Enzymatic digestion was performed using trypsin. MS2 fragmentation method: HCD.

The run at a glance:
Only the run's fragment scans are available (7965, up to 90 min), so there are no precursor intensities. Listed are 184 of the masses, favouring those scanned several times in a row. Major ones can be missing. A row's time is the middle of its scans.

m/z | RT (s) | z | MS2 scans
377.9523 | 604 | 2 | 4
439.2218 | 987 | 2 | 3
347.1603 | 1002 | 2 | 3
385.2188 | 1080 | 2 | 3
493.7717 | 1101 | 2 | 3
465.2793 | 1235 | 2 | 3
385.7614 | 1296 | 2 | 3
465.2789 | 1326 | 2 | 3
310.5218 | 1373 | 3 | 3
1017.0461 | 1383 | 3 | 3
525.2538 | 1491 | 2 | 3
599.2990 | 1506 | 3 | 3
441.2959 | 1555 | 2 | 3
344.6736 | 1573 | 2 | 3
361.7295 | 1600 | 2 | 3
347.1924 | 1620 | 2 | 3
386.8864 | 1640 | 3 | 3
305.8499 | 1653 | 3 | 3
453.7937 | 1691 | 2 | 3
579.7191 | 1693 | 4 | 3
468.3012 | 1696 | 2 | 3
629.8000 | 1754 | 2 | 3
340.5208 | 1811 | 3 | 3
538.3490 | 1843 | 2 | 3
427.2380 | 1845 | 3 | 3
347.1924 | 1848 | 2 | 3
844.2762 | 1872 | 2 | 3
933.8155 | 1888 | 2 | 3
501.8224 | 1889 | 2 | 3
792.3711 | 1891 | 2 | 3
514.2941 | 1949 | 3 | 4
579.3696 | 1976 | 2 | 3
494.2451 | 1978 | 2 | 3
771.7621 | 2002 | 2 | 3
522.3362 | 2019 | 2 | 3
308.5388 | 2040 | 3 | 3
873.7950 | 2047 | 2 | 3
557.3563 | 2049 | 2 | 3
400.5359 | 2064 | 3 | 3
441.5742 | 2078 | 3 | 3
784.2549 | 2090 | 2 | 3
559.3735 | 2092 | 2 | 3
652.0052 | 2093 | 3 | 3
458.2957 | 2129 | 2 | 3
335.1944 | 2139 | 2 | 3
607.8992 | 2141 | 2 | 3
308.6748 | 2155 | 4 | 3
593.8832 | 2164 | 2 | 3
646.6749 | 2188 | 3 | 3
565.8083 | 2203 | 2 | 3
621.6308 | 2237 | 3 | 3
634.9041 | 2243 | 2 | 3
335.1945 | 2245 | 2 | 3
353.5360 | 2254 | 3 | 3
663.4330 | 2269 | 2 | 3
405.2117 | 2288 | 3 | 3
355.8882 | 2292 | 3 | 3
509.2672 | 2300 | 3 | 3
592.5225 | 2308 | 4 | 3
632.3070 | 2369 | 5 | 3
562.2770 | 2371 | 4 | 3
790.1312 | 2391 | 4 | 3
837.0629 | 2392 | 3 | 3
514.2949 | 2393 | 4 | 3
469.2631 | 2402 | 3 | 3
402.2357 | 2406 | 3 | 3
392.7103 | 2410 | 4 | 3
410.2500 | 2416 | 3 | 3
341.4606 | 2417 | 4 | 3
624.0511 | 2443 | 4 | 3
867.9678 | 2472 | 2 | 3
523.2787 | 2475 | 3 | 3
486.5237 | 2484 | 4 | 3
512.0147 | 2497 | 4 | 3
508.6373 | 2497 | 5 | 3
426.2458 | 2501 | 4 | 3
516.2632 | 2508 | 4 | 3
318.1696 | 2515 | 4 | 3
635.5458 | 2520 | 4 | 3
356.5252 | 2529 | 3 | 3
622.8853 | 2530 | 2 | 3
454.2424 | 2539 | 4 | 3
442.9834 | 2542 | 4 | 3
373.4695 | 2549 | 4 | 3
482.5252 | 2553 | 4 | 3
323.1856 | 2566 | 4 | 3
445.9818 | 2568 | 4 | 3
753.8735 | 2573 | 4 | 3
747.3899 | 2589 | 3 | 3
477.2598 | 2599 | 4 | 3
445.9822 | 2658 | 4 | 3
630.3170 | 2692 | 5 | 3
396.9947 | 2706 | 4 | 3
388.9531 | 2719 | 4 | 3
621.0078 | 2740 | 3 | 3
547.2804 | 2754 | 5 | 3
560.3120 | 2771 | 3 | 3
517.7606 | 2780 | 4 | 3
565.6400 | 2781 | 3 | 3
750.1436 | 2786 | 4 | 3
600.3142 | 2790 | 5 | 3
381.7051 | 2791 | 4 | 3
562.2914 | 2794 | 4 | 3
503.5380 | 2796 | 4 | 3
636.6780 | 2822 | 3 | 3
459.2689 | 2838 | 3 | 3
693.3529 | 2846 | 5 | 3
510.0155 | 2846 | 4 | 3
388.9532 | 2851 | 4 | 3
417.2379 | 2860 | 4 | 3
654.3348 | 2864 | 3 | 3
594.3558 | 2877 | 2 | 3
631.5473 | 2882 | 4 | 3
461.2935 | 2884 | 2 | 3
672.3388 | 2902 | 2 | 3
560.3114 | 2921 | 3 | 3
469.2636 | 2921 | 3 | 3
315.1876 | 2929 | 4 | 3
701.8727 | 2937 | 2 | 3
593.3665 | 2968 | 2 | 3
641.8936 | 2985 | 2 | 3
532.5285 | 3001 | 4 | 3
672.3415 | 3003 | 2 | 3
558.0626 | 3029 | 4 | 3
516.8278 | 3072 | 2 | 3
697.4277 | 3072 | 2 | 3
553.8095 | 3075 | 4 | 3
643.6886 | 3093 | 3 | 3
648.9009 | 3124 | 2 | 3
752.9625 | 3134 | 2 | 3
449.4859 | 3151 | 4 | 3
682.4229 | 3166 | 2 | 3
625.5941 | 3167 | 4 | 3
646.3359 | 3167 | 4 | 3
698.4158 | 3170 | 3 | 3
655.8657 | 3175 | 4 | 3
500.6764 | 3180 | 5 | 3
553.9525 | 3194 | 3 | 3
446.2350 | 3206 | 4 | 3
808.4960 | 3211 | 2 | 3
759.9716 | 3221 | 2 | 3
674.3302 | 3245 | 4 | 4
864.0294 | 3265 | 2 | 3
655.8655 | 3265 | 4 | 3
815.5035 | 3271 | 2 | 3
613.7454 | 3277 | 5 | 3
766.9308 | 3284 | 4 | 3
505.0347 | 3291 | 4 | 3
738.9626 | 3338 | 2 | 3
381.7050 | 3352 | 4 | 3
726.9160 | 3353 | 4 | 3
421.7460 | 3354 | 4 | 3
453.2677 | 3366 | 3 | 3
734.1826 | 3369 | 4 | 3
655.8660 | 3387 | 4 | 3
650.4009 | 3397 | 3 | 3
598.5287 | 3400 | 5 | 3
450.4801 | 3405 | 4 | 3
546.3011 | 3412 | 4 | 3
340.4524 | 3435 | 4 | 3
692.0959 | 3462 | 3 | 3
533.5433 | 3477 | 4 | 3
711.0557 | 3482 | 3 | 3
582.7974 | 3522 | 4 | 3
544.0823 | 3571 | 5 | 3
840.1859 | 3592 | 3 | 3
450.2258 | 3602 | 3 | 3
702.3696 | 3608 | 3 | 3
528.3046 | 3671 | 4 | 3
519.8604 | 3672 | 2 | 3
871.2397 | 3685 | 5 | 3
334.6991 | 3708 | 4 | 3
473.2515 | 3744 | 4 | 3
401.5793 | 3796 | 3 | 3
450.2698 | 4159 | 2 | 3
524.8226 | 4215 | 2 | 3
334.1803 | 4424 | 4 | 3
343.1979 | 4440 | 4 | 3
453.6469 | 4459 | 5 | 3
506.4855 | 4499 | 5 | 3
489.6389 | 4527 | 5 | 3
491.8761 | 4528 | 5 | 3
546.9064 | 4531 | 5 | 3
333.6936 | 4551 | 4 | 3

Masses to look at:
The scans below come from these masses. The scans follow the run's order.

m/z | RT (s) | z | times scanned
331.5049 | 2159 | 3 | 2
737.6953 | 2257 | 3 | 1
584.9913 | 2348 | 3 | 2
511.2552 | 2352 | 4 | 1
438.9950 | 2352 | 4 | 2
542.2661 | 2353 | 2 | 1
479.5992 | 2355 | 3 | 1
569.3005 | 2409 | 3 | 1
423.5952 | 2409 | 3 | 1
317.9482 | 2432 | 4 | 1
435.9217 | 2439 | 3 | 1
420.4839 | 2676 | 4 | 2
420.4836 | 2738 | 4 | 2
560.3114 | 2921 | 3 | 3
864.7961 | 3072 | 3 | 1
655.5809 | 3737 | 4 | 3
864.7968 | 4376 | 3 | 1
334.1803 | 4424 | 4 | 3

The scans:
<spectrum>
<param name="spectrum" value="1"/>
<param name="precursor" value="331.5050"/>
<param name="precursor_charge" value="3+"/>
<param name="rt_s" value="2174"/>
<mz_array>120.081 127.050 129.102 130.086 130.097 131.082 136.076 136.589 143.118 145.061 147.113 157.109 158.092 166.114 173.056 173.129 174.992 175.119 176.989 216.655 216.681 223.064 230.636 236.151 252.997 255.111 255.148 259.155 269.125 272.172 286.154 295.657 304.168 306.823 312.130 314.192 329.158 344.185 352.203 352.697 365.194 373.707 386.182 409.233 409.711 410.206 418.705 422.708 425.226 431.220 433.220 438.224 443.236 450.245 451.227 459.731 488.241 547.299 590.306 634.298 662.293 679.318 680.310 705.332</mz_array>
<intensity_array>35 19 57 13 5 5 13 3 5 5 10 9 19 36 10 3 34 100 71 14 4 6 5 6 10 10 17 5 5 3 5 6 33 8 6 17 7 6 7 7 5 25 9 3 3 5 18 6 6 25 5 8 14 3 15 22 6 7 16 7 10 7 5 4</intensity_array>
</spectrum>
Assignments:
| m/z | ion |
|---|---|
| 175.119 | y1 |
| 166.114 | y2++ |
| 120.081 | imm F |
| 304.168 | y4++ |
| 431.220 | y6-NH3++ |
| 373.707 | y5-NH3++ |
| 459.731 | y7-NH3++ |
| 158.092 | y1-NH3 |
| 255.148 | y5+++ |
| 314.192 | y2-NH3 |
| 590.306 | y4-NH3 |
| 443.236 | y3-NH3 |
| 662.293 | b6 |
| 173.056 | internal GD |
| 386.182 | b4 |
| 157.109 | y1-H2O |
| 634.298 | a6 |
| 329.158 | internal GDR |
| 295.657 | y4-NH3++ |
| 433.220 | internal RFE |
| 230.636 | y3++ |
| 286.154 | internal ER |
| 145.061 | internal GD-CO |
Best candidate: GGDRFERR
How sure: low

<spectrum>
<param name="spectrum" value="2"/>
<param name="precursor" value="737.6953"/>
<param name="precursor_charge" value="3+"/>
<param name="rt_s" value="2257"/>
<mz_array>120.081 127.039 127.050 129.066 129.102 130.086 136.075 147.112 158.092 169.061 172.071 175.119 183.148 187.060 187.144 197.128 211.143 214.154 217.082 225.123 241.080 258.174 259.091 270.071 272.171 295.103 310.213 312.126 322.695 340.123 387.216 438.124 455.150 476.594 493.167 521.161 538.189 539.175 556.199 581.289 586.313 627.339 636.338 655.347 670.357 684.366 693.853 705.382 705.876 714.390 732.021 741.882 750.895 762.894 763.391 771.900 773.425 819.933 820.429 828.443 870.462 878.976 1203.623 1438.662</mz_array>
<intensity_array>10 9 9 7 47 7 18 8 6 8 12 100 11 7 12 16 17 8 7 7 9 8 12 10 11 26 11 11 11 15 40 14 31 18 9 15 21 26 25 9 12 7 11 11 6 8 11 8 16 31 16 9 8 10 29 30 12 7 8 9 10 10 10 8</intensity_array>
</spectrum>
Assignments:
| m/z | ion |
|---|---|
| 175.119 | y1 |
| 387.216 | y6++ |
| 714.390 | y12++ |
| 455.150 | b5 |
| 771.900 | y13++ |
| 763.391 | y13-NH3++ |
| 539.175 | b6-NH3 |
| 556.199 | b6 |
| 538.189 | b6-H2O |
| 732.021 | prec-NH3+++ |
| 705.876 | y12-NH3++ |
| 340.123 | b4 |
| 438.124 | b5-NH3 |
| 259.091 | internal EE |
| 773.425 | y6 |
| 172.071 | internal GN |
| 322.695 | y5++ |
| 762.894 | y13-H2O++ |
| 870.462 | y15-NH3++ |
| 828.443 | y14++ |
| 241.080 | internal EE-H2O |
| 705.382 | y12-H2O++ |
| 820.429 | y14-NH3++ M+1 |
| 1438.662 | b14 |
| 169.061 | b2 |
| 258.174 | y4++ |
| 819.933 | y14-NH3++ |
| 217.082 | internal DT |
| 158.092 | y1-NH3 |
| 670.357 | y11-NH3++ |
Best candidate: [Gln->pyro-Glu]-QGGNDTIDAQIRADEELARR
How sure: high

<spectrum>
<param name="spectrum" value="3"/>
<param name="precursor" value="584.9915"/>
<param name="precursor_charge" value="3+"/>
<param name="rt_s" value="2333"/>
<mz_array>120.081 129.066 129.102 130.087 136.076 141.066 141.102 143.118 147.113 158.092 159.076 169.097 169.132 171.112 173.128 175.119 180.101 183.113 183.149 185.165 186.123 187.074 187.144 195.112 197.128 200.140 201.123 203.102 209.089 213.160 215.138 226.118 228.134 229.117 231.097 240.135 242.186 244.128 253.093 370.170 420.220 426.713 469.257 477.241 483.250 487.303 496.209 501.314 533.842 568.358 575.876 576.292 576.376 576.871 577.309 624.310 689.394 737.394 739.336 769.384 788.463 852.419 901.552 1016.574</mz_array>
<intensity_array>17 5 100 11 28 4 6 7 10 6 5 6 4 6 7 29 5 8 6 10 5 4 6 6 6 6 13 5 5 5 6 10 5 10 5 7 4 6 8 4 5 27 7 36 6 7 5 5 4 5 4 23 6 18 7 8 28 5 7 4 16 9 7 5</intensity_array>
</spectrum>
Assignments:
| m/z | ion |
|---|---|
| 477.241 | y5 |
| 175.119 | y1 |
| 689.394 | y7 |
| 426.713 | b8++ |
| 788.463 | y8 |
| 201.123 | a2 |
| 226.118 | internal GSV-H2O |
| 229.117 | b2 |
| 852.419 | b8 |
| 901.552 | y9 |
| 158.092 | y1-NH3 |
| 244.128 | internal GSV |
| 1016.574 | y10 |
| 737.394 | b7 |
| 420.220 | y4 |
Best candidate: IDKGSVHDIVLVGGSTR
How sure: high

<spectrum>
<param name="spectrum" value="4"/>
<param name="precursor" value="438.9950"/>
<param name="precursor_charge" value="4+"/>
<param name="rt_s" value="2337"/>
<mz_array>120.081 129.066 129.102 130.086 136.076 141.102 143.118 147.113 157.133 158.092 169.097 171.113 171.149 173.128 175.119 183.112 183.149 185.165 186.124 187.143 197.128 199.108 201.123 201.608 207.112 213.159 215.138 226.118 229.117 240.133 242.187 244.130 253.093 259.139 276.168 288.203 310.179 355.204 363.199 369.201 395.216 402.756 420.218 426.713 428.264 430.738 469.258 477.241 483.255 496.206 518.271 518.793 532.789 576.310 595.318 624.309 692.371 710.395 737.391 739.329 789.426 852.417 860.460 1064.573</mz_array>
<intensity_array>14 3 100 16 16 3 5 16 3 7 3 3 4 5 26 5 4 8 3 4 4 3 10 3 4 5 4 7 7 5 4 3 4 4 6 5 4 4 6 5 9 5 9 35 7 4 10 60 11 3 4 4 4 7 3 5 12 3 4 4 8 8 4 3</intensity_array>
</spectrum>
The same neutral mass as scan 3, in a different charge state and at about the same time. Recurring here: scan 3's b2, b7, b8, b8++, y1, y4 and y5.
Assignments:
| m/z | ion |
|---|---|
| 477.241 | y5 |
| 426.713 | b8++ |
| 175.119 | y1 |
| 483.255 | b9++ |
| 201.123 | a2 |
| 420.218 | y4 |
| 852.417 | b8 |
| 229.117 | b2 |
| 576.310 | y6 |
| 158.092 | y1-NH3 |
| 226.118 | internal GSV-H2O |
| 363.199 | y3 |
| 276.168 | y2 |
| 369.201 | b7++ |
| 737.391 | b7 |
| 532.789 | b10++ |
| 259.139 | y2-NH3 |
| 244.130 | internal GSV |
| 201.608 | y4-H2O++ |
| 199.108 | b4-NH3++ |
| 1064.573 | b10 |
Best candidate: IDKGSVHDIVLVGGSTR
How sure: high

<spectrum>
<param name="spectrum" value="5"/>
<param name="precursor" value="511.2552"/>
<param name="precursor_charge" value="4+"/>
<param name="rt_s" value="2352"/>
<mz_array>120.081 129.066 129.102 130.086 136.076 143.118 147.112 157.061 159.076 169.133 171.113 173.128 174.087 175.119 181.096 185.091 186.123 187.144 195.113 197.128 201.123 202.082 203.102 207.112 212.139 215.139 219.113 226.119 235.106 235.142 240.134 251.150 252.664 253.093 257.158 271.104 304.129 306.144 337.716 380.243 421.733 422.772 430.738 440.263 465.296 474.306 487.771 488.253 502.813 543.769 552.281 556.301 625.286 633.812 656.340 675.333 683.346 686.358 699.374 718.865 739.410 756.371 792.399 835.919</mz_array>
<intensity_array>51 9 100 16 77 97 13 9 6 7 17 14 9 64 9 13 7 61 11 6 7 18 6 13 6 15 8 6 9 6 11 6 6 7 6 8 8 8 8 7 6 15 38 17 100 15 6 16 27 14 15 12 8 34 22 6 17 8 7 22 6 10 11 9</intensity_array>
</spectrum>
Assignments:
| m/z | ion |
|---|---|
| 143.118 | a2 |
| 136.076 | imm Y |
| 175.119 | y1 |
| 120.081 | imm F |
| 430.738 | y8++ |
| 633.812 | y11++ |
| 718.865 | y13++ |
| 202.082 | internal NS |
| 683.346 | y12++ |
| 171.113 | b2 |
| 488.253 | y9++ |
| 552.281 | y10++ |
| 543.769 | y10-NH3++ |
| 207.112 | internal SF-CO |
| 792.399 | y14++ |
| 174.087 | internal NS-CO |
| 835.919 | y15++ |
| 235.106 | internal SF |
| 219.113 | internal FA |
| 306.144 | internal SFA |
| 186.123 | internal GK |
| 159.076 | internal AS |
| 257.158 | a3 |
| 421.733 | y8-H2O++ |
Best candidate: GINSSFAVYQDASGKARDR
How sure: high

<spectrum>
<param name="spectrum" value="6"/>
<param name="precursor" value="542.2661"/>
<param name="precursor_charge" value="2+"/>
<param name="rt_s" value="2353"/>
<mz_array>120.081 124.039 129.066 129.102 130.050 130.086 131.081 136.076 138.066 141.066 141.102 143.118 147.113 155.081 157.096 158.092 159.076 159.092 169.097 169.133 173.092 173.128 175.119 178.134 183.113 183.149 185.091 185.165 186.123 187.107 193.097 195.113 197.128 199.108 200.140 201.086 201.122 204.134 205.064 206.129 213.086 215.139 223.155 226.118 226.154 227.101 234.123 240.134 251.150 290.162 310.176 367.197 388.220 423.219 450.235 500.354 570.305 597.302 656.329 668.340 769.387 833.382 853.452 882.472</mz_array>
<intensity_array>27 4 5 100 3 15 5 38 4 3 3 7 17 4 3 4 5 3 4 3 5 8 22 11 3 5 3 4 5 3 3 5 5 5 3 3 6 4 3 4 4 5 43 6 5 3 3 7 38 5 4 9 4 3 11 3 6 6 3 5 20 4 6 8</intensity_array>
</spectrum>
Assignments:
| m/z | ion |
|---|---|
| 129.102 | y1-H2O |
| 223.155 | a2 |
| 136.076 | imm Y |
| 251.150 | b2 |
| 120.081 | imm F |
| 769.387 | y7-CH4SO |
| 147.113 | y1 |
| 130.086 | y1-NH3 |
| 450.235 | y4-CH4SO |
| 367.197 | y3 |
| 882.472 | y8-CH4SO |
| 597.302 | y5-CH4SO |
| 570.305 | b5 |
| 668.340 | y6-CH4SO |
| 310.176 | y2 |
| 833.382 | y7 |
Best candidate: HLTAFM[Oxidation]GYK
How sure: high

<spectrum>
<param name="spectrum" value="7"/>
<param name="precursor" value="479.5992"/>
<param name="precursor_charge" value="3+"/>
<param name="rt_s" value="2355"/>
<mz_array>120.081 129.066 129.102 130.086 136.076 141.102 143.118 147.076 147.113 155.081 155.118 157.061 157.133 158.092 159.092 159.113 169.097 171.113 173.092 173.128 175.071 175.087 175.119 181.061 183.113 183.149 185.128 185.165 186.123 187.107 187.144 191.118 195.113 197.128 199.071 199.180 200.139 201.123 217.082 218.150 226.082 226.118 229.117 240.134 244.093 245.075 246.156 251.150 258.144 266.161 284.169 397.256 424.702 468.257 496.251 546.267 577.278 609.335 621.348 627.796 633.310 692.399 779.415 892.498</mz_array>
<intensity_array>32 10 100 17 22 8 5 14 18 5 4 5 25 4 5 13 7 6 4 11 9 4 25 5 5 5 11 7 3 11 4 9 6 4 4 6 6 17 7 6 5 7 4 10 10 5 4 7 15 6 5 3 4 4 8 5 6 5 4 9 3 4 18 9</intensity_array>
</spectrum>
Assignments:
| m/z | ion |
|---|---|
| 129.102 | y1-H2O |
| 779.415 | y7 |
| 147.113 | y1 |
| 130.086 | y1-NH3 |
| 147.076 | a2 |
| 244.093 | b3-H2O |
| 175.071 | b2 |
| 892.498 | y8 |
| 266.161 | y2-H2O |
| 157.061 | b2-H2O |
| 284.169 | y2 |
| 621.348 | y5 |
| 397.256 | y3 |
Best candidate: SSSVAIISASHLHK
How sure: high

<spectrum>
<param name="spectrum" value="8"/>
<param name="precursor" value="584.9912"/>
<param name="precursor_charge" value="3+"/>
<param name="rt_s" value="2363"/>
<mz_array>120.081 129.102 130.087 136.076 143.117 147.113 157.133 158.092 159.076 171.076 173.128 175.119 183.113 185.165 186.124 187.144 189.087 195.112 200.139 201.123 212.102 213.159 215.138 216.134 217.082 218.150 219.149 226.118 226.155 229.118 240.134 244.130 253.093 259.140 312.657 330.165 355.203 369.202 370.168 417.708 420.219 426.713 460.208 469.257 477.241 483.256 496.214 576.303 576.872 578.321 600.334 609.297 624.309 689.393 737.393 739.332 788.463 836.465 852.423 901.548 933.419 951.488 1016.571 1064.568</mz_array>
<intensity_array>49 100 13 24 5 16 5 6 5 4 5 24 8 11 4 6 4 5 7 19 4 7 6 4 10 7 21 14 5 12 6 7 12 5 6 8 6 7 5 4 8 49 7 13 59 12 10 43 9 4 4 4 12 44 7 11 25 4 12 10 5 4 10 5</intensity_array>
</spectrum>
Same neutral mass as scan 4, in a different charge state and at about the same time. Recurring here: scan 4's b7++, b8, b8++, b9++, b10, y1, y4 and y5.
Assignments:
| m/z | ion |
|---|---|
| 477.241 | y5 |
| 426.713 | b8++ |
| 689.393 | y7 |
| 788.463 | y8 |
| 175.119 | y1 |
| 201.123 | a2 |
| 229.118 | b2 |
| 852.423 | b8 |
| 483.256 | b9++ |
| 253.093 | internal HD |
| 185.165 | internal IV-CO |
| 1016.571 | y10 |
| 901.548 | y9 |
| 420.219 | y4 |
| 737.393 | b7 |
| 369.202 | b7++ |
| 244.130 | internal DK |
| 213.159 | internal IV |
| 158.092 | y1-NH3 |
| 1064.568 | b10 |
| 259.140 | y2-NH3 |
| 417.708 | b8-H2O++ |
| 216.134 | internal DK-CO |
| 600.334 | b6 |
| 186.124 | internal KG |
| 171.076 | internal ST-H2O |
| 189.087 | internal ST |
Best candidate: IDKGSVHDIVLVGGSTR
How sure: high

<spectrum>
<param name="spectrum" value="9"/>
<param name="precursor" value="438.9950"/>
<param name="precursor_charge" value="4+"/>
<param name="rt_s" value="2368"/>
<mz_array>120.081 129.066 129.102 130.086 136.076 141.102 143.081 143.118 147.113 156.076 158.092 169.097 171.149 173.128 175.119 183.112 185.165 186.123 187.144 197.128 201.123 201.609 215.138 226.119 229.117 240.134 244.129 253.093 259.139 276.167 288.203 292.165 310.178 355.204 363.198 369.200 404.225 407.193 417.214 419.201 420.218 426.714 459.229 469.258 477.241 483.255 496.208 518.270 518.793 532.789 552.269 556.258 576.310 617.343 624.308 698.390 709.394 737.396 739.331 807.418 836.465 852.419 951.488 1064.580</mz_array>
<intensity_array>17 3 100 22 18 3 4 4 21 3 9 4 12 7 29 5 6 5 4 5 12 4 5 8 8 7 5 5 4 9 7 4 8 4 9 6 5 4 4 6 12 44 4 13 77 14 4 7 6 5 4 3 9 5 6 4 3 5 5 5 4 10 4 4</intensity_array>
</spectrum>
The same precursor as scan 4. The peaks in common include scan 4's b10, b10++, y1, y2, y3, y4, y5 and y6.
Assignments:
| m/z | ion |
|---|---|
| 477.241 | y5 |
| 426.714 | b8++ |
| 175.119 | y1 |
| 483.255 | b9++ |
| 420.218 | y4 |
| 201.123 | a2 |
| 852.419 | b8 |
| 576.310 | y6 |
| 276.167 | y2 |
| 363.198 | y3 |
| 158.092 | y1-NH3 |
| 229.117 | b2 |
| 369.200 | b7++ |
| 253.093 | internal HD |
| 737.396 | b7 |
| 532.789 | b10++ |
| 244.129 | internal DK |
| 186.123 | internal KG |
| 259.139 | y2-NH3 |
| 459.229 | y5-H2O |
| 201.609 | y4-H2O++ |
| 1064.580 | b10 |
| 709.394 | a7 |
Best candidate: IDKGSVHDIVLVGGSTR
How sure: high

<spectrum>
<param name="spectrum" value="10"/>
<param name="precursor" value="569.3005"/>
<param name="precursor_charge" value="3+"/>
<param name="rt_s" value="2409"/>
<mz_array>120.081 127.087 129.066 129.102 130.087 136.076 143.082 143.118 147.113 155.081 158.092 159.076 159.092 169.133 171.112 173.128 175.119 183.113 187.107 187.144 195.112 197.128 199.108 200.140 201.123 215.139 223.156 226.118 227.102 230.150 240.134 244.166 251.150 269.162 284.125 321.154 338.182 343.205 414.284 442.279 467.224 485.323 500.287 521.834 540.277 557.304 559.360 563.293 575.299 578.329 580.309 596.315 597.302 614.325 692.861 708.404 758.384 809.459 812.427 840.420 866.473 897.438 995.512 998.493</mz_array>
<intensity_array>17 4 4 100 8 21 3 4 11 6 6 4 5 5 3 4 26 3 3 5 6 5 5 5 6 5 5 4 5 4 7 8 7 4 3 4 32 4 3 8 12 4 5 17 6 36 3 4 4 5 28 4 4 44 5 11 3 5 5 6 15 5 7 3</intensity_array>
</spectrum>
Assignments:
| m/z | ion |
|---|---|
| 614.325 | b6 |
| 557.304 | b5 |
| 338.182 | y2 |
| 580.309 | y4 |
| 175.119 | y1 |
| 136.076 | imm Y |
| 120.081 | b2-NH3++ |
| 866.473 | y7 |
| 467.224 | y3 |
| 708.404 | y5 |
| 442.279 | b4 |
| 995.512 | y8 |
| 840.420 | b8 |
| 540.277 | b5-NH3 |
| 158.092 | y1-NH3 |
| 155.081 | internal GP |
| 812.427 | a8 |
| 897.438 | b9 |
| 199.108 | internal PE-CO |
| 227.102 | internal PE |
| 575.299 | y10++ |
| 597.302 | b6-NH3 |
| 596.315 | b6-H2O |
| 321.154 | y2-NH3 |
| 127.087 | internal GP-CO |
| 159.076 | internal GT |
| 343.205 | b3 |
| 230.150 | internal TK |
| 563.293 | prec-H2O+++ |
| 414.284 | a4 |
| 284.125 | internal GPE |
| 187.107 | internal VS |
| 998.493 | b10 |
Best candidate: RVSVDGPEGTKIEYR
How sure: high

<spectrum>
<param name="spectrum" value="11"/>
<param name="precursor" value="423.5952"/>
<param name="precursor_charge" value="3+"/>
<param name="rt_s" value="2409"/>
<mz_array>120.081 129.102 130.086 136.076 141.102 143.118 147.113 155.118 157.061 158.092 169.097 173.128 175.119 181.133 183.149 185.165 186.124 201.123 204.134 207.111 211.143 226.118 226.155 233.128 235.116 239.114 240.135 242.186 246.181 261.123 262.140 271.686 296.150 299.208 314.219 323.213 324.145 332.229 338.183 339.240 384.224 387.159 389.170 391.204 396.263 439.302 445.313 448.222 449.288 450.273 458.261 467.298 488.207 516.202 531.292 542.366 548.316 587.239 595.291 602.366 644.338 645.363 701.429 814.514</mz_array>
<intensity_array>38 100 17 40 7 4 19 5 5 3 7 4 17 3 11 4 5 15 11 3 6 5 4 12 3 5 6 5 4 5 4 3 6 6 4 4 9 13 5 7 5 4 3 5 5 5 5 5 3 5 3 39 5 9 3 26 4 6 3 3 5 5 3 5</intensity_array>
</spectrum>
Assignments:
| m/z | ion |
|---|---|
| 129.102 | y1-H2O |
| 136.076 | imm Y |
| 467.298 | b5 |
| 542.366 | y5 |
| 147.113 | y1 |
| 130.086 | y1-NH3 |
| 332.229 | y3 |
| 204.134 | y2 |
| 339.240 | internal PLK |
| 141.102 | b3-H2O++ |
| 211.143 | b2-NH3 |
| 299.208 | b3 |
| 240.135 | internal APA |
| 450.273 | b5-NH3 |
| 445.313 | y4 |
| 396.263 | b4 |
| 439.302 | a5 |
| 186.124 | y2-H2O |
| 314.219 | y3-H2O |
| 449.288 | b5-H2O |
| 271.686 | y5++ |
Best candidate: KVAPAPYPLKGK
How sure: high

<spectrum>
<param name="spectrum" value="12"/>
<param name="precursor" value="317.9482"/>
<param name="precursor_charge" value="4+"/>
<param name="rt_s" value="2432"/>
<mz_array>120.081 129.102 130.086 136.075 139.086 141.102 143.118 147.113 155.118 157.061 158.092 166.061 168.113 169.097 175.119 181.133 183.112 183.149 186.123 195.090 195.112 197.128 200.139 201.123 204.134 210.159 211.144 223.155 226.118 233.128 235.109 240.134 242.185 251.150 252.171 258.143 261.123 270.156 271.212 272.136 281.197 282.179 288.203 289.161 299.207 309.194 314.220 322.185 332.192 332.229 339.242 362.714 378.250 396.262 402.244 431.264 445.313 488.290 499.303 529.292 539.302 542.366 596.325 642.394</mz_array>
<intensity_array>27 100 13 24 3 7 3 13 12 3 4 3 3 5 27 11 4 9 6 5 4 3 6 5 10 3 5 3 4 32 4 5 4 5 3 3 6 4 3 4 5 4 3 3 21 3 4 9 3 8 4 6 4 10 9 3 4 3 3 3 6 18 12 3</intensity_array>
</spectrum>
The same neutral mass as scan 11, in a different charge state and at about the same time. The peaks in common include that scan's b3, b4, y1, y2, y3, y4 and y5.
Assignments:
| m/z | ion |
|---|---|
| 129.102 | y1-H2O |
| 136.075 | imm Y |
| 299.207 | b3 |
| 542.366 | y5 |
| 130.086 | y1-NH3 |
| 147.113 | y1 |
| 204.134 | y2 |
| 396.262 | b4 |
| 332.229 | y3 |
| 141.102 | b3-H2O++ |
| 186.123 | y2-H2O |
| 240.134 | internal APA |
| 211.144 | b2-NH3 |
| 281.197 | b3-H2O |
| 445.313 | y4 |
| 282.179 | b3-NH3 |
| 339.242 | internal PLK |
| 378.250 | b4-H2O |
| 314.220 | y3-H2O |
| 271.212 | a3 |
| 210.159 | b2-H2O |
Best candidate: KVAPAPYPLKGK
How sure: high

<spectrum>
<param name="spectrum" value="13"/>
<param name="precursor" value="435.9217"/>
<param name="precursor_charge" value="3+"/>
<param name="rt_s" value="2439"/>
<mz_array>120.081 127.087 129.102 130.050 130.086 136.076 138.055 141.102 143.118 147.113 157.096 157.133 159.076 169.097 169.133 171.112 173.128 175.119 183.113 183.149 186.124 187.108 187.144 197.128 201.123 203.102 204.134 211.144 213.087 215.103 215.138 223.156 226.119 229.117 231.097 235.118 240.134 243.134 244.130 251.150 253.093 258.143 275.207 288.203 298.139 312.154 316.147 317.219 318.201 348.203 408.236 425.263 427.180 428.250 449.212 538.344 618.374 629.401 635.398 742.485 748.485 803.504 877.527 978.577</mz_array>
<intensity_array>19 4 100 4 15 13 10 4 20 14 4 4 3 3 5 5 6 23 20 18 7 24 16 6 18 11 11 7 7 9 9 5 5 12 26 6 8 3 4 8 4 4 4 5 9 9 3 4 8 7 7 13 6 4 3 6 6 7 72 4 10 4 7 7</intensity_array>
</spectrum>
Assignments:
| m/z | ion |
|---|---|
| 635.398 | y5 |
| 175.119 | y1 |
| 201.123 | a2 |
| 425.263 | y3 |
| 229.117 | b2 |
| 748.485 | y6 |
| 318.201 | y5++ |
| 877.527 | y7 |
| 978.577 | y8 |
| 348.203 | internal PIH |
| 408.236 | y3-NH3 |
| 538.344 | y4 |
| 618.374 | y5-NH3 |
| 288.203 | y2 |
Best candidate: IDVTEIPIHIR
How sure: high

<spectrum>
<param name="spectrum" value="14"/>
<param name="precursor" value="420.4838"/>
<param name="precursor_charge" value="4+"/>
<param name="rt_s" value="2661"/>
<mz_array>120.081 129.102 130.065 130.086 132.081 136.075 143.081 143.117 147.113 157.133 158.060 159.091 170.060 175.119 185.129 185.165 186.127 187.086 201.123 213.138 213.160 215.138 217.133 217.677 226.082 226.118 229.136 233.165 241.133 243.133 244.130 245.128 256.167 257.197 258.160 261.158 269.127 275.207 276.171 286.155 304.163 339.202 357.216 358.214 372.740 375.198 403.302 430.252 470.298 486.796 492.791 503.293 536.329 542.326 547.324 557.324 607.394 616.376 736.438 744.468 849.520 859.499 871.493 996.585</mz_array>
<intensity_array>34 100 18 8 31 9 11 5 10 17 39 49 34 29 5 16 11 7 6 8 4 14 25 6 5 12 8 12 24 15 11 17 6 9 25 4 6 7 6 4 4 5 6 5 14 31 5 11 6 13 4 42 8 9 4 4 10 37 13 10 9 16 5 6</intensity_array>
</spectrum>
Assignments:
| m/z | ion |
|---|---|
| 129.102 | y1-H2O |
| 120.081 | imm F |
| 736.438 | y6 |
| 143.081 | b2 |
| 607.394 | y5 |
| 147.113 | y1 |
| 849.520 | y7 |
| 257.197 | y2-H2O |
| 130.086 | y1-NH3 |
| 275.207 | y2 |
| 996.585 | y8 |
| 256.167 | b3 |
| 403.302 | y3 |
| 547.324 | y9++ |
Best candidate: AAIENSPFLEGFKKK
How sure: fairly high

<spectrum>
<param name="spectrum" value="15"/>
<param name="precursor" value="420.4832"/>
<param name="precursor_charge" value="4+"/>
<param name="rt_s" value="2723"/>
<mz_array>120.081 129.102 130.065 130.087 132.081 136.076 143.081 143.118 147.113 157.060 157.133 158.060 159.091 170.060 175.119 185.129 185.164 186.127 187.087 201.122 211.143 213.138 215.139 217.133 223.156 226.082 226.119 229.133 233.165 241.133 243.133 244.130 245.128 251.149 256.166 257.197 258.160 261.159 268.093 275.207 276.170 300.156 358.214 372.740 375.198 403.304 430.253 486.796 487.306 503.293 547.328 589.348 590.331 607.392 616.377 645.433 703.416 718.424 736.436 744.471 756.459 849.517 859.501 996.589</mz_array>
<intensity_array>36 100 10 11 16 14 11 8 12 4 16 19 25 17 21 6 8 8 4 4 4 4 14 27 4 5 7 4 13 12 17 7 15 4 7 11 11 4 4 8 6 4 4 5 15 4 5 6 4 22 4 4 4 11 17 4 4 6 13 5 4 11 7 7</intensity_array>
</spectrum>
Same precursor as scan 14. The peaks in common include scan 14's y1, y2, y3, y5, y6, y7, y8 and y9++.
Assignments:
| m/z | ion |
|---|---|
| 129.102 | y1-H2O |
| 120.081 | imm F |
| 736.436 | y6 |
| 147.113 | y1 |
| 607.392 | y5 |
| 143.081 | b2 |
| 130.087 | y1-NH3 |
| 849.517 | y7 |
| 257.197 | y2-H2O |
| 275.207 | y2 |
| 996.589 | y8 |
| 256.166 | b3 |
| 718.424 | y6-H2O |
| 403.304 | y3 |
| 358.214 | internal PFL |
| 300.156 | internal LEG |
| 547.328 | y9++ |
Best candidate: AAIENSPFLEGFKKK
How sure: high

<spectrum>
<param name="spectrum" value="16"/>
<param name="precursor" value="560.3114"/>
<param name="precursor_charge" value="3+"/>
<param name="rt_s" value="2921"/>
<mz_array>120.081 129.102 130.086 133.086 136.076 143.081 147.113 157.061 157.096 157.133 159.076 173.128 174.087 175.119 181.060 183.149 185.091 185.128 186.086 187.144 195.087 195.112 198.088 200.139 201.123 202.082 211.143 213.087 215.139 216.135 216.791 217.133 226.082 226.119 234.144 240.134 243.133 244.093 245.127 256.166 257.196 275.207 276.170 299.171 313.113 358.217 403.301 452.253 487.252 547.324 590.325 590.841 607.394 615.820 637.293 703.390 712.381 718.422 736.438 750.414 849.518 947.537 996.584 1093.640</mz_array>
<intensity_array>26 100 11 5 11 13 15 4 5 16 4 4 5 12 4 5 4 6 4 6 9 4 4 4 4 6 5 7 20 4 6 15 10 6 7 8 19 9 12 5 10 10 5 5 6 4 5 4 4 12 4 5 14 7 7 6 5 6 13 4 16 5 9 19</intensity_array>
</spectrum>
The same neutral mass as scan 14, in a different charge state, but 4 min later. Recurring here: scan 14's y1, y2, y3, y5, y6, y7, y8 and y9++.
Assignments:
| m/z | ion |
|---|---|
| 129.102 | y1-H2O |
| 120.081 | imm F |
| 1093.640 | y9 |
| 849.518 | y7 |
| 147.113 | y1 |
| 607.394 | y5 |
| 143.081 | b2 |
| 736.438 | y6 |
| 547.324 | y9++ |
| 130.086 | y1-NH3 |
| 257.196 | y2-H2O |
| 275.207 | y2 |
| 996.584 | y8 |
| 718.422 | y6-H2O |
| 403.301 | y3 |
| 256.166 | b3 |
| 712.381 | y12++ |
| 590.841 | y10++ |
| 487.252 | internal PFLE |
Best candidate: AAIENSPFLEGFKKK
How sure: high

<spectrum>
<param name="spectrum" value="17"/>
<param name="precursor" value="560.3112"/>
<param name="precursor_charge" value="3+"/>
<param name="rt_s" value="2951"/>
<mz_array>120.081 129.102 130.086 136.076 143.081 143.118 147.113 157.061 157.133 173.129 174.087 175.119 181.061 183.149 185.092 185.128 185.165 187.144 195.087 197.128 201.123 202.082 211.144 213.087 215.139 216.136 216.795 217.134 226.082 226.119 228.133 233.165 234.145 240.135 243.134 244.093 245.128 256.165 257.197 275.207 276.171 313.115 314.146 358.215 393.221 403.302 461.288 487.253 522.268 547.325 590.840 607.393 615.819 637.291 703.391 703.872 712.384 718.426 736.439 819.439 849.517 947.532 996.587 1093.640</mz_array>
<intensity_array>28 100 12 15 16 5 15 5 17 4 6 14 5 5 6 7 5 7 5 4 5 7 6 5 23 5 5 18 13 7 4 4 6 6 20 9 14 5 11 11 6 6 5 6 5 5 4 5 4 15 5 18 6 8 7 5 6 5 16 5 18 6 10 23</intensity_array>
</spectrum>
The same precursor as scan 16. Recurring here: scan 16's y5, y6, y7, y8, y9, y9++, y10++ and y12++.
Assignments:
| m/z | ion |
|---|---|
| 129.102 | y1-H2O |
| 120.081 | imm F |
| 1093.640 | y9 |
| 607.393 | y5 |
| 849.517 | y7 |
| 143.081 | b2 |
| 736.439 | y6 |
| 547.325 | y9++ |
| 147.113 | y1 |
| 130.086 | y1-NH3 |
| 257.197 | y2-H2O |
| 275.207 | y2 |
| 996.587 | y8 |
| 358.215 | internal PFL |
| 712.384 | y12++ |
| 703.872 | y12-NH3++ |
| 718.426 | y6-H2O |
| 590.840 | y10++ |
| 256.165 | b3 |
| 403.302 | y3 |
| 487.253 | internal PFLE |
| 461.288 | internal GFKK |
Best candidate: AAIENSPFLEGFKKK
How sure: high

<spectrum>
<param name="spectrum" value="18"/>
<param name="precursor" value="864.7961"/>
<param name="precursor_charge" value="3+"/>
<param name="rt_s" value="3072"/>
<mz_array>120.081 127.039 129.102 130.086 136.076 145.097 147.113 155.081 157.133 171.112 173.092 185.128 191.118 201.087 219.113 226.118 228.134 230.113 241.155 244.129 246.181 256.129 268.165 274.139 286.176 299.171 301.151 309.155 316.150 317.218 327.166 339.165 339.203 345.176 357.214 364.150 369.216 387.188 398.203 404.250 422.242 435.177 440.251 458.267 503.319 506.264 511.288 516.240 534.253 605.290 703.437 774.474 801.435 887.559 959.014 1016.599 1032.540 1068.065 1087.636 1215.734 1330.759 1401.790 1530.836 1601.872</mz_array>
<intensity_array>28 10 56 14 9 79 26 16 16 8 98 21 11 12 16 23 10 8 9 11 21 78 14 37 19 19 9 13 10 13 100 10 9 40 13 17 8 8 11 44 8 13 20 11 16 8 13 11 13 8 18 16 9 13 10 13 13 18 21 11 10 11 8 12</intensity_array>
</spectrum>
Assignments:
| m/z | ion |
|---|---|
| 327.166 | b4-H2O |
| 173.092 | b2 |
| 145.097 | a2 |
| 256.129 | b3-H2O |
| 129.102 | y1-H2O |
| 404.250 | y4 |
| 345.176 | b4 |
| 274.139 | b3 |
| 120.081 | imm F |
| 147.113 | y1 |
| 185.128 | internal AI |
| 1087.636 | y11 |
| 246.181 | y2 |
| 440.251 | b5-H2O |
| 286.176 | internal TAI |
| 703.437 | y7 |
| 1068.065 | y21++ |
| 364.150 | internal FTD |
| 219.113 | internal AF |
| 774.474 | y8 |
| 157.133 | internal AI-CO |
| 503.319 | y5 |
| 155.081 | b2-H2O |
| 130.086 | y1-NH3 |
| 268.165 | internal TAI-H2O |
| 357.214 | internal ATAI |
| 1032.540 | y20++ |
| 887.559 | y9 |
| 317.218 | y3 |
| 1016.599 | y10 |
| 511.288 | b6-H2O |
| 1601.872 | y16 |
| 201.087 | internal AE |
| 191.118 | internal AF-CO |
| 244.129 | internal DK |
| 1401.790 | y14 |
| 1215.734 | y12 |
| 316.150 | internal TDV |
| 1330.759 | y13 |
| 959.014 | y19++ |
| 801.435 | y16++ |
| 1530.836 | y15 |
| 171.112 | internal VA |
| 387.188 | internal TDVA |
Best candidate: TATAIAFTDVAEADKAELASLVSAVK
How sure: high

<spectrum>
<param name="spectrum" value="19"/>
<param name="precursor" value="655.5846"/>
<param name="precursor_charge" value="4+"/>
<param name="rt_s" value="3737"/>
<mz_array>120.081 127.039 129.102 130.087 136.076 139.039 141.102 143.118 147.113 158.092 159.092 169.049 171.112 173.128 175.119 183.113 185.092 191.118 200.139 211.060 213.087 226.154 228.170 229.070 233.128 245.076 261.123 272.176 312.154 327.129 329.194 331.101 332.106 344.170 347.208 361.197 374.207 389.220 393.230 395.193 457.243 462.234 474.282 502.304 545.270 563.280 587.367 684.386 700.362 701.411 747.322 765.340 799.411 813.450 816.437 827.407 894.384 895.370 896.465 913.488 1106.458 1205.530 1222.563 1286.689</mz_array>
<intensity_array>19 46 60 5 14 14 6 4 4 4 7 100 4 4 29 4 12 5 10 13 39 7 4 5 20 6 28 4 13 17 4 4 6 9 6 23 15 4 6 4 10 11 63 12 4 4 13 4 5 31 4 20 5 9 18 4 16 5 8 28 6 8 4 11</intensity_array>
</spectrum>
Assignments:
| m/z | ion |
|---|---|
| 474.282 | y3 |
| 213.087 | internal PD |
| 701.411 | y5 |
| 175.119 | y1 |
| 261.123 | internal PY |
| 913.488 | y7 |
| 361.197 | y2 |
| 765.340 | b7 |
| 233.128 | internal PY-CO |
| 120.081 | imm F |
| 816.437 | y6 |
| 327.129 | internal PDN |
| 894.384 | b8 |
| 374.207 | internal PYL |
| 136.076 | imm Y |
| 312.154 | internal PDV |
| 587.367 | y4 |
| 502.304 | internal KPYL |
| 185.092 | internal PD-CO |
| 1286.689 | y10 |
| 462.234 | b4 |
| 457.243 | y7++ |
| 200.139 | b2 |
| 344.170 | y2-NH3 |
| 1205.530 | b11 |
| 896.465 | y7-NH3 |
| 226.154 | internal KP |
| 159.092 | imm W |
| 1106.458 | b10 |
| 332.106 | internal SDE |
| 245.076 | internal DE |
| 347.208 | b3 |
| 799.411 | y6-NH3 |
| 700.362 | internal PDVKPY |
| 684.386 | y5-NH3 |
| 545.270 | b5-H2O |
| 563.280 | b5 |
| 747.322 | b7-H2O |
| 228.170 | internal VK |
| 329.194 | b3-H2O |
| 389.220 | internal KPY |
| 158.092 | y1-NH3 |
| 183.113 | b2-NH3 |
Best candidate: KAFDTSDEPDVKPYLPDNILWR
How sure: high

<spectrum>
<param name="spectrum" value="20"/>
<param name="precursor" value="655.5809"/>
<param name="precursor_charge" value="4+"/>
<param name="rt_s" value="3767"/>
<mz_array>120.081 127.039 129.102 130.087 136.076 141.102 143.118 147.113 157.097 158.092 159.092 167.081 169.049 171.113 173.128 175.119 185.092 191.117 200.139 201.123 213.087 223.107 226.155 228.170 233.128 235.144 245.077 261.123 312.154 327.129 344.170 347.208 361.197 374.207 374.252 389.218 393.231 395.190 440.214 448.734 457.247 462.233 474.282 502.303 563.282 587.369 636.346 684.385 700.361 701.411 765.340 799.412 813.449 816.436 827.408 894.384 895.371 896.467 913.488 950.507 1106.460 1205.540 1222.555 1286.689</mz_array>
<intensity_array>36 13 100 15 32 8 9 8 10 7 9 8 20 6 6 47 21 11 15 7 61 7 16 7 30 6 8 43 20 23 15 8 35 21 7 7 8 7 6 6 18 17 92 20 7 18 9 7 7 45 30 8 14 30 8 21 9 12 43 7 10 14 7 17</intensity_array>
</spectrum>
The same precursor as scan 19 and at about the same time. The peaks in common include that scan's y2, y3, y4, y5, y6, y7, y7++ and y10.
Assignments:
| m/z | ion |
|---|---|
| 474.282 | y3 |
| 213.087 | internal PD |
| 175.119 | y1 |
| 701.411 | y5 |
| 913.488 | y7 |
| 261.123 | internal PY |
| 120.081 | imm F |
| 361.197 | y2 |
| 136.076 | imm Y |
| 233.128 | internal PY-CO |
| 816.436 | y6 |
| 765.340 | b7 |
| 327.129 | internal PDN |
| 185.092 | internal PD-CO |
| 894.384 | b8 |
| 374.207 | internal PYL |
| 312.154 | internal PDV |
| 502.303 | internal KPYL |
| 587.369 | y4 |
| 457.247 | y7++ |
| 462.233 | b4 |
| 1286.689 | y10 |
| 226.155 | internal KP |
| 200.139 | b2 |
| 344.170 | y2-NH3 |
| 1205.540 | b11 |
| 896.467 | y7-NH3 |
| 1106.460 | b10 |
| 159.092 | imm W |
| 245.077 | internal DE |
| 799.412 | y6-NH3 |
| 347.208 | b3 |
| 223.107 | b4-NH3++ |
| 228.170 | internal VK |
| 700.361 | internal PDVKPY |
| 563.282 | b5 |
| 158.092 | y1-NH3 |
| 684.385 | y5-NH3 |
| 389.218 | internal KPY |
| 448.734 | y7-NH3++ |
| 440.214 | internal LPDN |
Best candidate: KAFDTSDEPDVKPYLPDNILWR
How sure: high

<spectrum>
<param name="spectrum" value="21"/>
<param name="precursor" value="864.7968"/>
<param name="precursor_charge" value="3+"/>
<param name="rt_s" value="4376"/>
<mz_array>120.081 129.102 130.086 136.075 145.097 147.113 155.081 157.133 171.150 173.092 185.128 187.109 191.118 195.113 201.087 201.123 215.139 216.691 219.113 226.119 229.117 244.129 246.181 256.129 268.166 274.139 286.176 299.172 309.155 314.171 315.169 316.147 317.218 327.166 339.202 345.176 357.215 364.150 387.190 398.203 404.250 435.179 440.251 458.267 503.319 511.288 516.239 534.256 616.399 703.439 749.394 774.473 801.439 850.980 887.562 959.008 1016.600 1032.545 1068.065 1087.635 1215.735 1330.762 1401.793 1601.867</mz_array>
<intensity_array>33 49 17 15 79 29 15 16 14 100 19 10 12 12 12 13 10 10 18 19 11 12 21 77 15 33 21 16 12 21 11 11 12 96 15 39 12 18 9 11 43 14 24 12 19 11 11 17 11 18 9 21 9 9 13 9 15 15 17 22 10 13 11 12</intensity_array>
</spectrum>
The same precursor as scan 18, but 22 min later. Shared peaks include scan 18's y12, y13, y14, y16, y16++, y19++, y20++ and y21++.
Assignments:
| m/z | ion |
|---|---|
| 173.092 | b2 |
| 327.166 | b4-H2O |
| 145.097 | a2 |
| 256.129 | b3-H2O |
| 129.102 | y1-H2O |
| 404.250 | y4 |
| 345.176 | b4 |
| 274.139 | b3 |
| 120.081 | imm F |
| 147.113 | y1 |
| 440.251 | b5-H2O |
| 1087.635 | y11 |
| 314.171 | internal AEL |
| 246.181 | y2 |
| 774.473 | y8 |
| 286.176 | internal TAI |
| 185.128 | internal AI |
| 503.319 | y5 |
| 703.439 | y7 |
| 219.113 | internal AF |
| 364.150 | internal FTD |
| 130.086 | y1-NH3 |
| 1068.065 | y21++ |
| 157.133 | internal AI-CO |
| 1016.600 | y10 |
| 1032.545 | y20++ |
| 268.166 | internal TAI-H2O |
| 155.081 | b2-H2O |
| 887.562 | y9 |
| 201.123 | internal SL |
| 1330.762 | y13 |
| 1601.867 | y16 |
| 458.267 | b5 |
| 317.218 | y3 |
| 244.129 | internal DK |
| 201.087 | internal AE |
| 357.215 | internal ATAI |
| 191.118 | internal AF-CO |
| 1401.793 | y14 |
| 511.288 | b6-H2O |
| 316.147 | internal TDV |
| 616.399 | y6 |
| 1215.735 | y12 |
| 187.109 | internal VS |
| 387.190 | internal TDVA |
| 959.008 | y19++ |
| 801.439 | y16++ |
| 850.980 | y17++ |
Best candidate: TATAIAFTDVAEADKAELASLVSAVK
How sure: high

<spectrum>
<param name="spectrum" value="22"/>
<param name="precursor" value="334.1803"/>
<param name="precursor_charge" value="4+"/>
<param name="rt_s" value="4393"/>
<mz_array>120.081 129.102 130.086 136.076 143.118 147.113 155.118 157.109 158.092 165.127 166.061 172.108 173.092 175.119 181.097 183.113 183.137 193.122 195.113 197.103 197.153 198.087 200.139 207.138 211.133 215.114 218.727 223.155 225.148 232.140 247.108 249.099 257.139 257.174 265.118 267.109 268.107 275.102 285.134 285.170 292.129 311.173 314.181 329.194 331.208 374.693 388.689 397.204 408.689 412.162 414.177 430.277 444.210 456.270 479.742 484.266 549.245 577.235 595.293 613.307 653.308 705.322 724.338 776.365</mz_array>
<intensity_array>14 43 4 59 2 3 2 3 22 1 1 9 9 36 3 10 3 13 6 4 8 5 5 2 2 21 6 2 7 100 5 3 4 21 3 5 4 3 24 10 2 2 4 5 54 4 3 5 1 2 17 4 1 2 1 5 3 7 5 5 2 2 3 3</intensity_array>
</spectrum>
Assignments:
| m/z | ion |
|---|---|
| 232.140 | y2 |
| 136.076 | imm Y |
| 331.208 | y3 |
| 175.119 | y1 |
| 285.134 | internal FH |
| 158.092 | y1-NH3 |
| 215.114 | y2-NH3 |
| 414.177 | internal FHE |
| 120.081 | imm F |
| 183.113 | b2-NH3 |
| 577.235 | internal FHEY |
| 267.109 | internal HE |
| 595.293 | b5-H2O |
| 613.307 | b5 |
| 484.266 | b4 |
| 200.139 | b2 |
| 329.194 | b3-H2O |
| 314.181 | y3-NH3 |
| 257.139 | internal FH-CO |
| 430.277 | y4 |
| 249.099 | internal HE-H2O |
| 388.689 | b6++ |
| 157.109 | y1-H2O |
| 776.365 | b6 |
| 456.270 | a4 |
| 292.129 | internal YQ |
Best candidate: AKFHEYQVVGR
How sure: high

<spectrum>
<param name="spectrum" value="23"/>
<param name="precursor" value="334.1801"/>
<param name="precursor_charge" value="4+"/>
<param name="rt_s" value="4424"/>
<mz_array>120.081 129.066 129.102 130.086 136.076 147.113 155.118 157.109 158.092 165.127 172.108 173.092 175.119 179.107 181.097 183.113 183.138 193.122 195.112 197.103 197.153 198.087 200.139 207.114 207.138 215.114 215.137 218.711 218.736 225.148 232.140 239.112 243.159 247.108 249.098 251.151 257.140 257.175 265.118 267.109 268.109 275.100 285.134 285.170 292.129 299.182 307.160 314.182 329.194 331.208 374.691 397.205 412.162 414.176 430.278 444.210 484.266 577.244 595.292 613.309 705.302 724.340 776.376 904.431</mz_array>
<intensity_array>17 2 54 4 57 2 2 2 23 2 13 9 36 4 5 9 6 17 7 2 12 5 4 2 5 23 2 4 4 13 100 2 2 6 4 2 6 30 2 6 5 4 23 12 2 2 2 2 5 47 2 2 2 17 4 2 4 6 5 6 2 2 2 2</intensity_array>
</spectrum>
Same precursor as scan 22. Recurring here: scan 22's b2, b4, b5, b6, y1, y2, y3 and y4.
Assignments:
| m/z | ion |
|---|---|
| 232.140 | y2 |
| 136.076 | imm Y |
| 331.208 | y3 |
| 175.119 | y1 |
| 158.092 | y1-NH3 |
| 285.134 | internal FH |
| 215.114 | y2-NH3 |
| 414.176 | internal FHE |
| 120.081 | imm F |
| 183.113 | b2-NH3 |
| 257.140 | internal FH-CO |
| 577.244 | internal FHEY |
| 267.109 | internal HE |
| 613.309 | b5 |
| 329.194 | b3-H2O |
| 595.292 | b5-H2O |
| 200.139 | b2 |
| 484.266 | b4 |
| 430.278 | y4 |
| 249.098 | internal HE-H2O |
| 314.182 | y3-NH3 |
| 444.210 | b7-NH3++ |
| 776.376 | b6 |
| 904.431 | b7 |
| 157.109 | y1-H2O |
| 292.129 | internal YQ |
| 239.112 | internal HE-CO |
| 307.160 | b5++ |
Best candidate: AKFHEYQVVGR
How sure: high

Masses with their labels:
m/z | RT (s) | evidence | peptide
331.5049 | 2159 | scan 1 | GGDRFERR (uncertain)
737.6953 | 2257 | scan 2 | [Gln->pyro-Glu]-QGGNDTIDAQIRADEELARR
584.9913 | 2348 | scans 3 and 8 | IDKGSVHDIVLVGGSTR
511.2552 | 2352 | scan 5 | GINSSFAVYQDASGKARDR
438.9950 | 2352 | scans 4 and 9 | IDKGSVHDIVLVGGSTR
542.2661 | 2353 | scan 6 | HLTAFM[Oxidation]GYK
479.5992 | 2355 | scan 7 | SSSVAIISASHLHK
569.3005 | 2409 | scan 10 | RVSVDGPEGTKIEYR
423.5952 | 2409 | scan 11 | KVAPAPYPLKGK
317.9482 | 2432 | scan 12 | KVAPAPYPLKGK
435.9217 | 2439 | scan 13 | IDVTEIPIHIR
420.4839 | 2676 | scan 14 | AAIENSPFLEGFKKK
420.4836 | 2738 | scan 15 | AAIENSPFLEGFKKK
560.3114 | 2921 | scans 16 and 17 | AAIENSPFLEGFKKK
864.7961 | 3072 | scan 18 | TATAIAFTDVAEADKAELASLVSAVK
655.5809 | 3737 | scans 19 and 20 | KAFDTSDEPDVKPYLPDNILWR
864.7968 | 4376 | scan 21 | TATAIAFTDVAEADKAELASLVSAVK
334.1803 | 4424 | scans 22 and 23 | AKFHEYQVVGR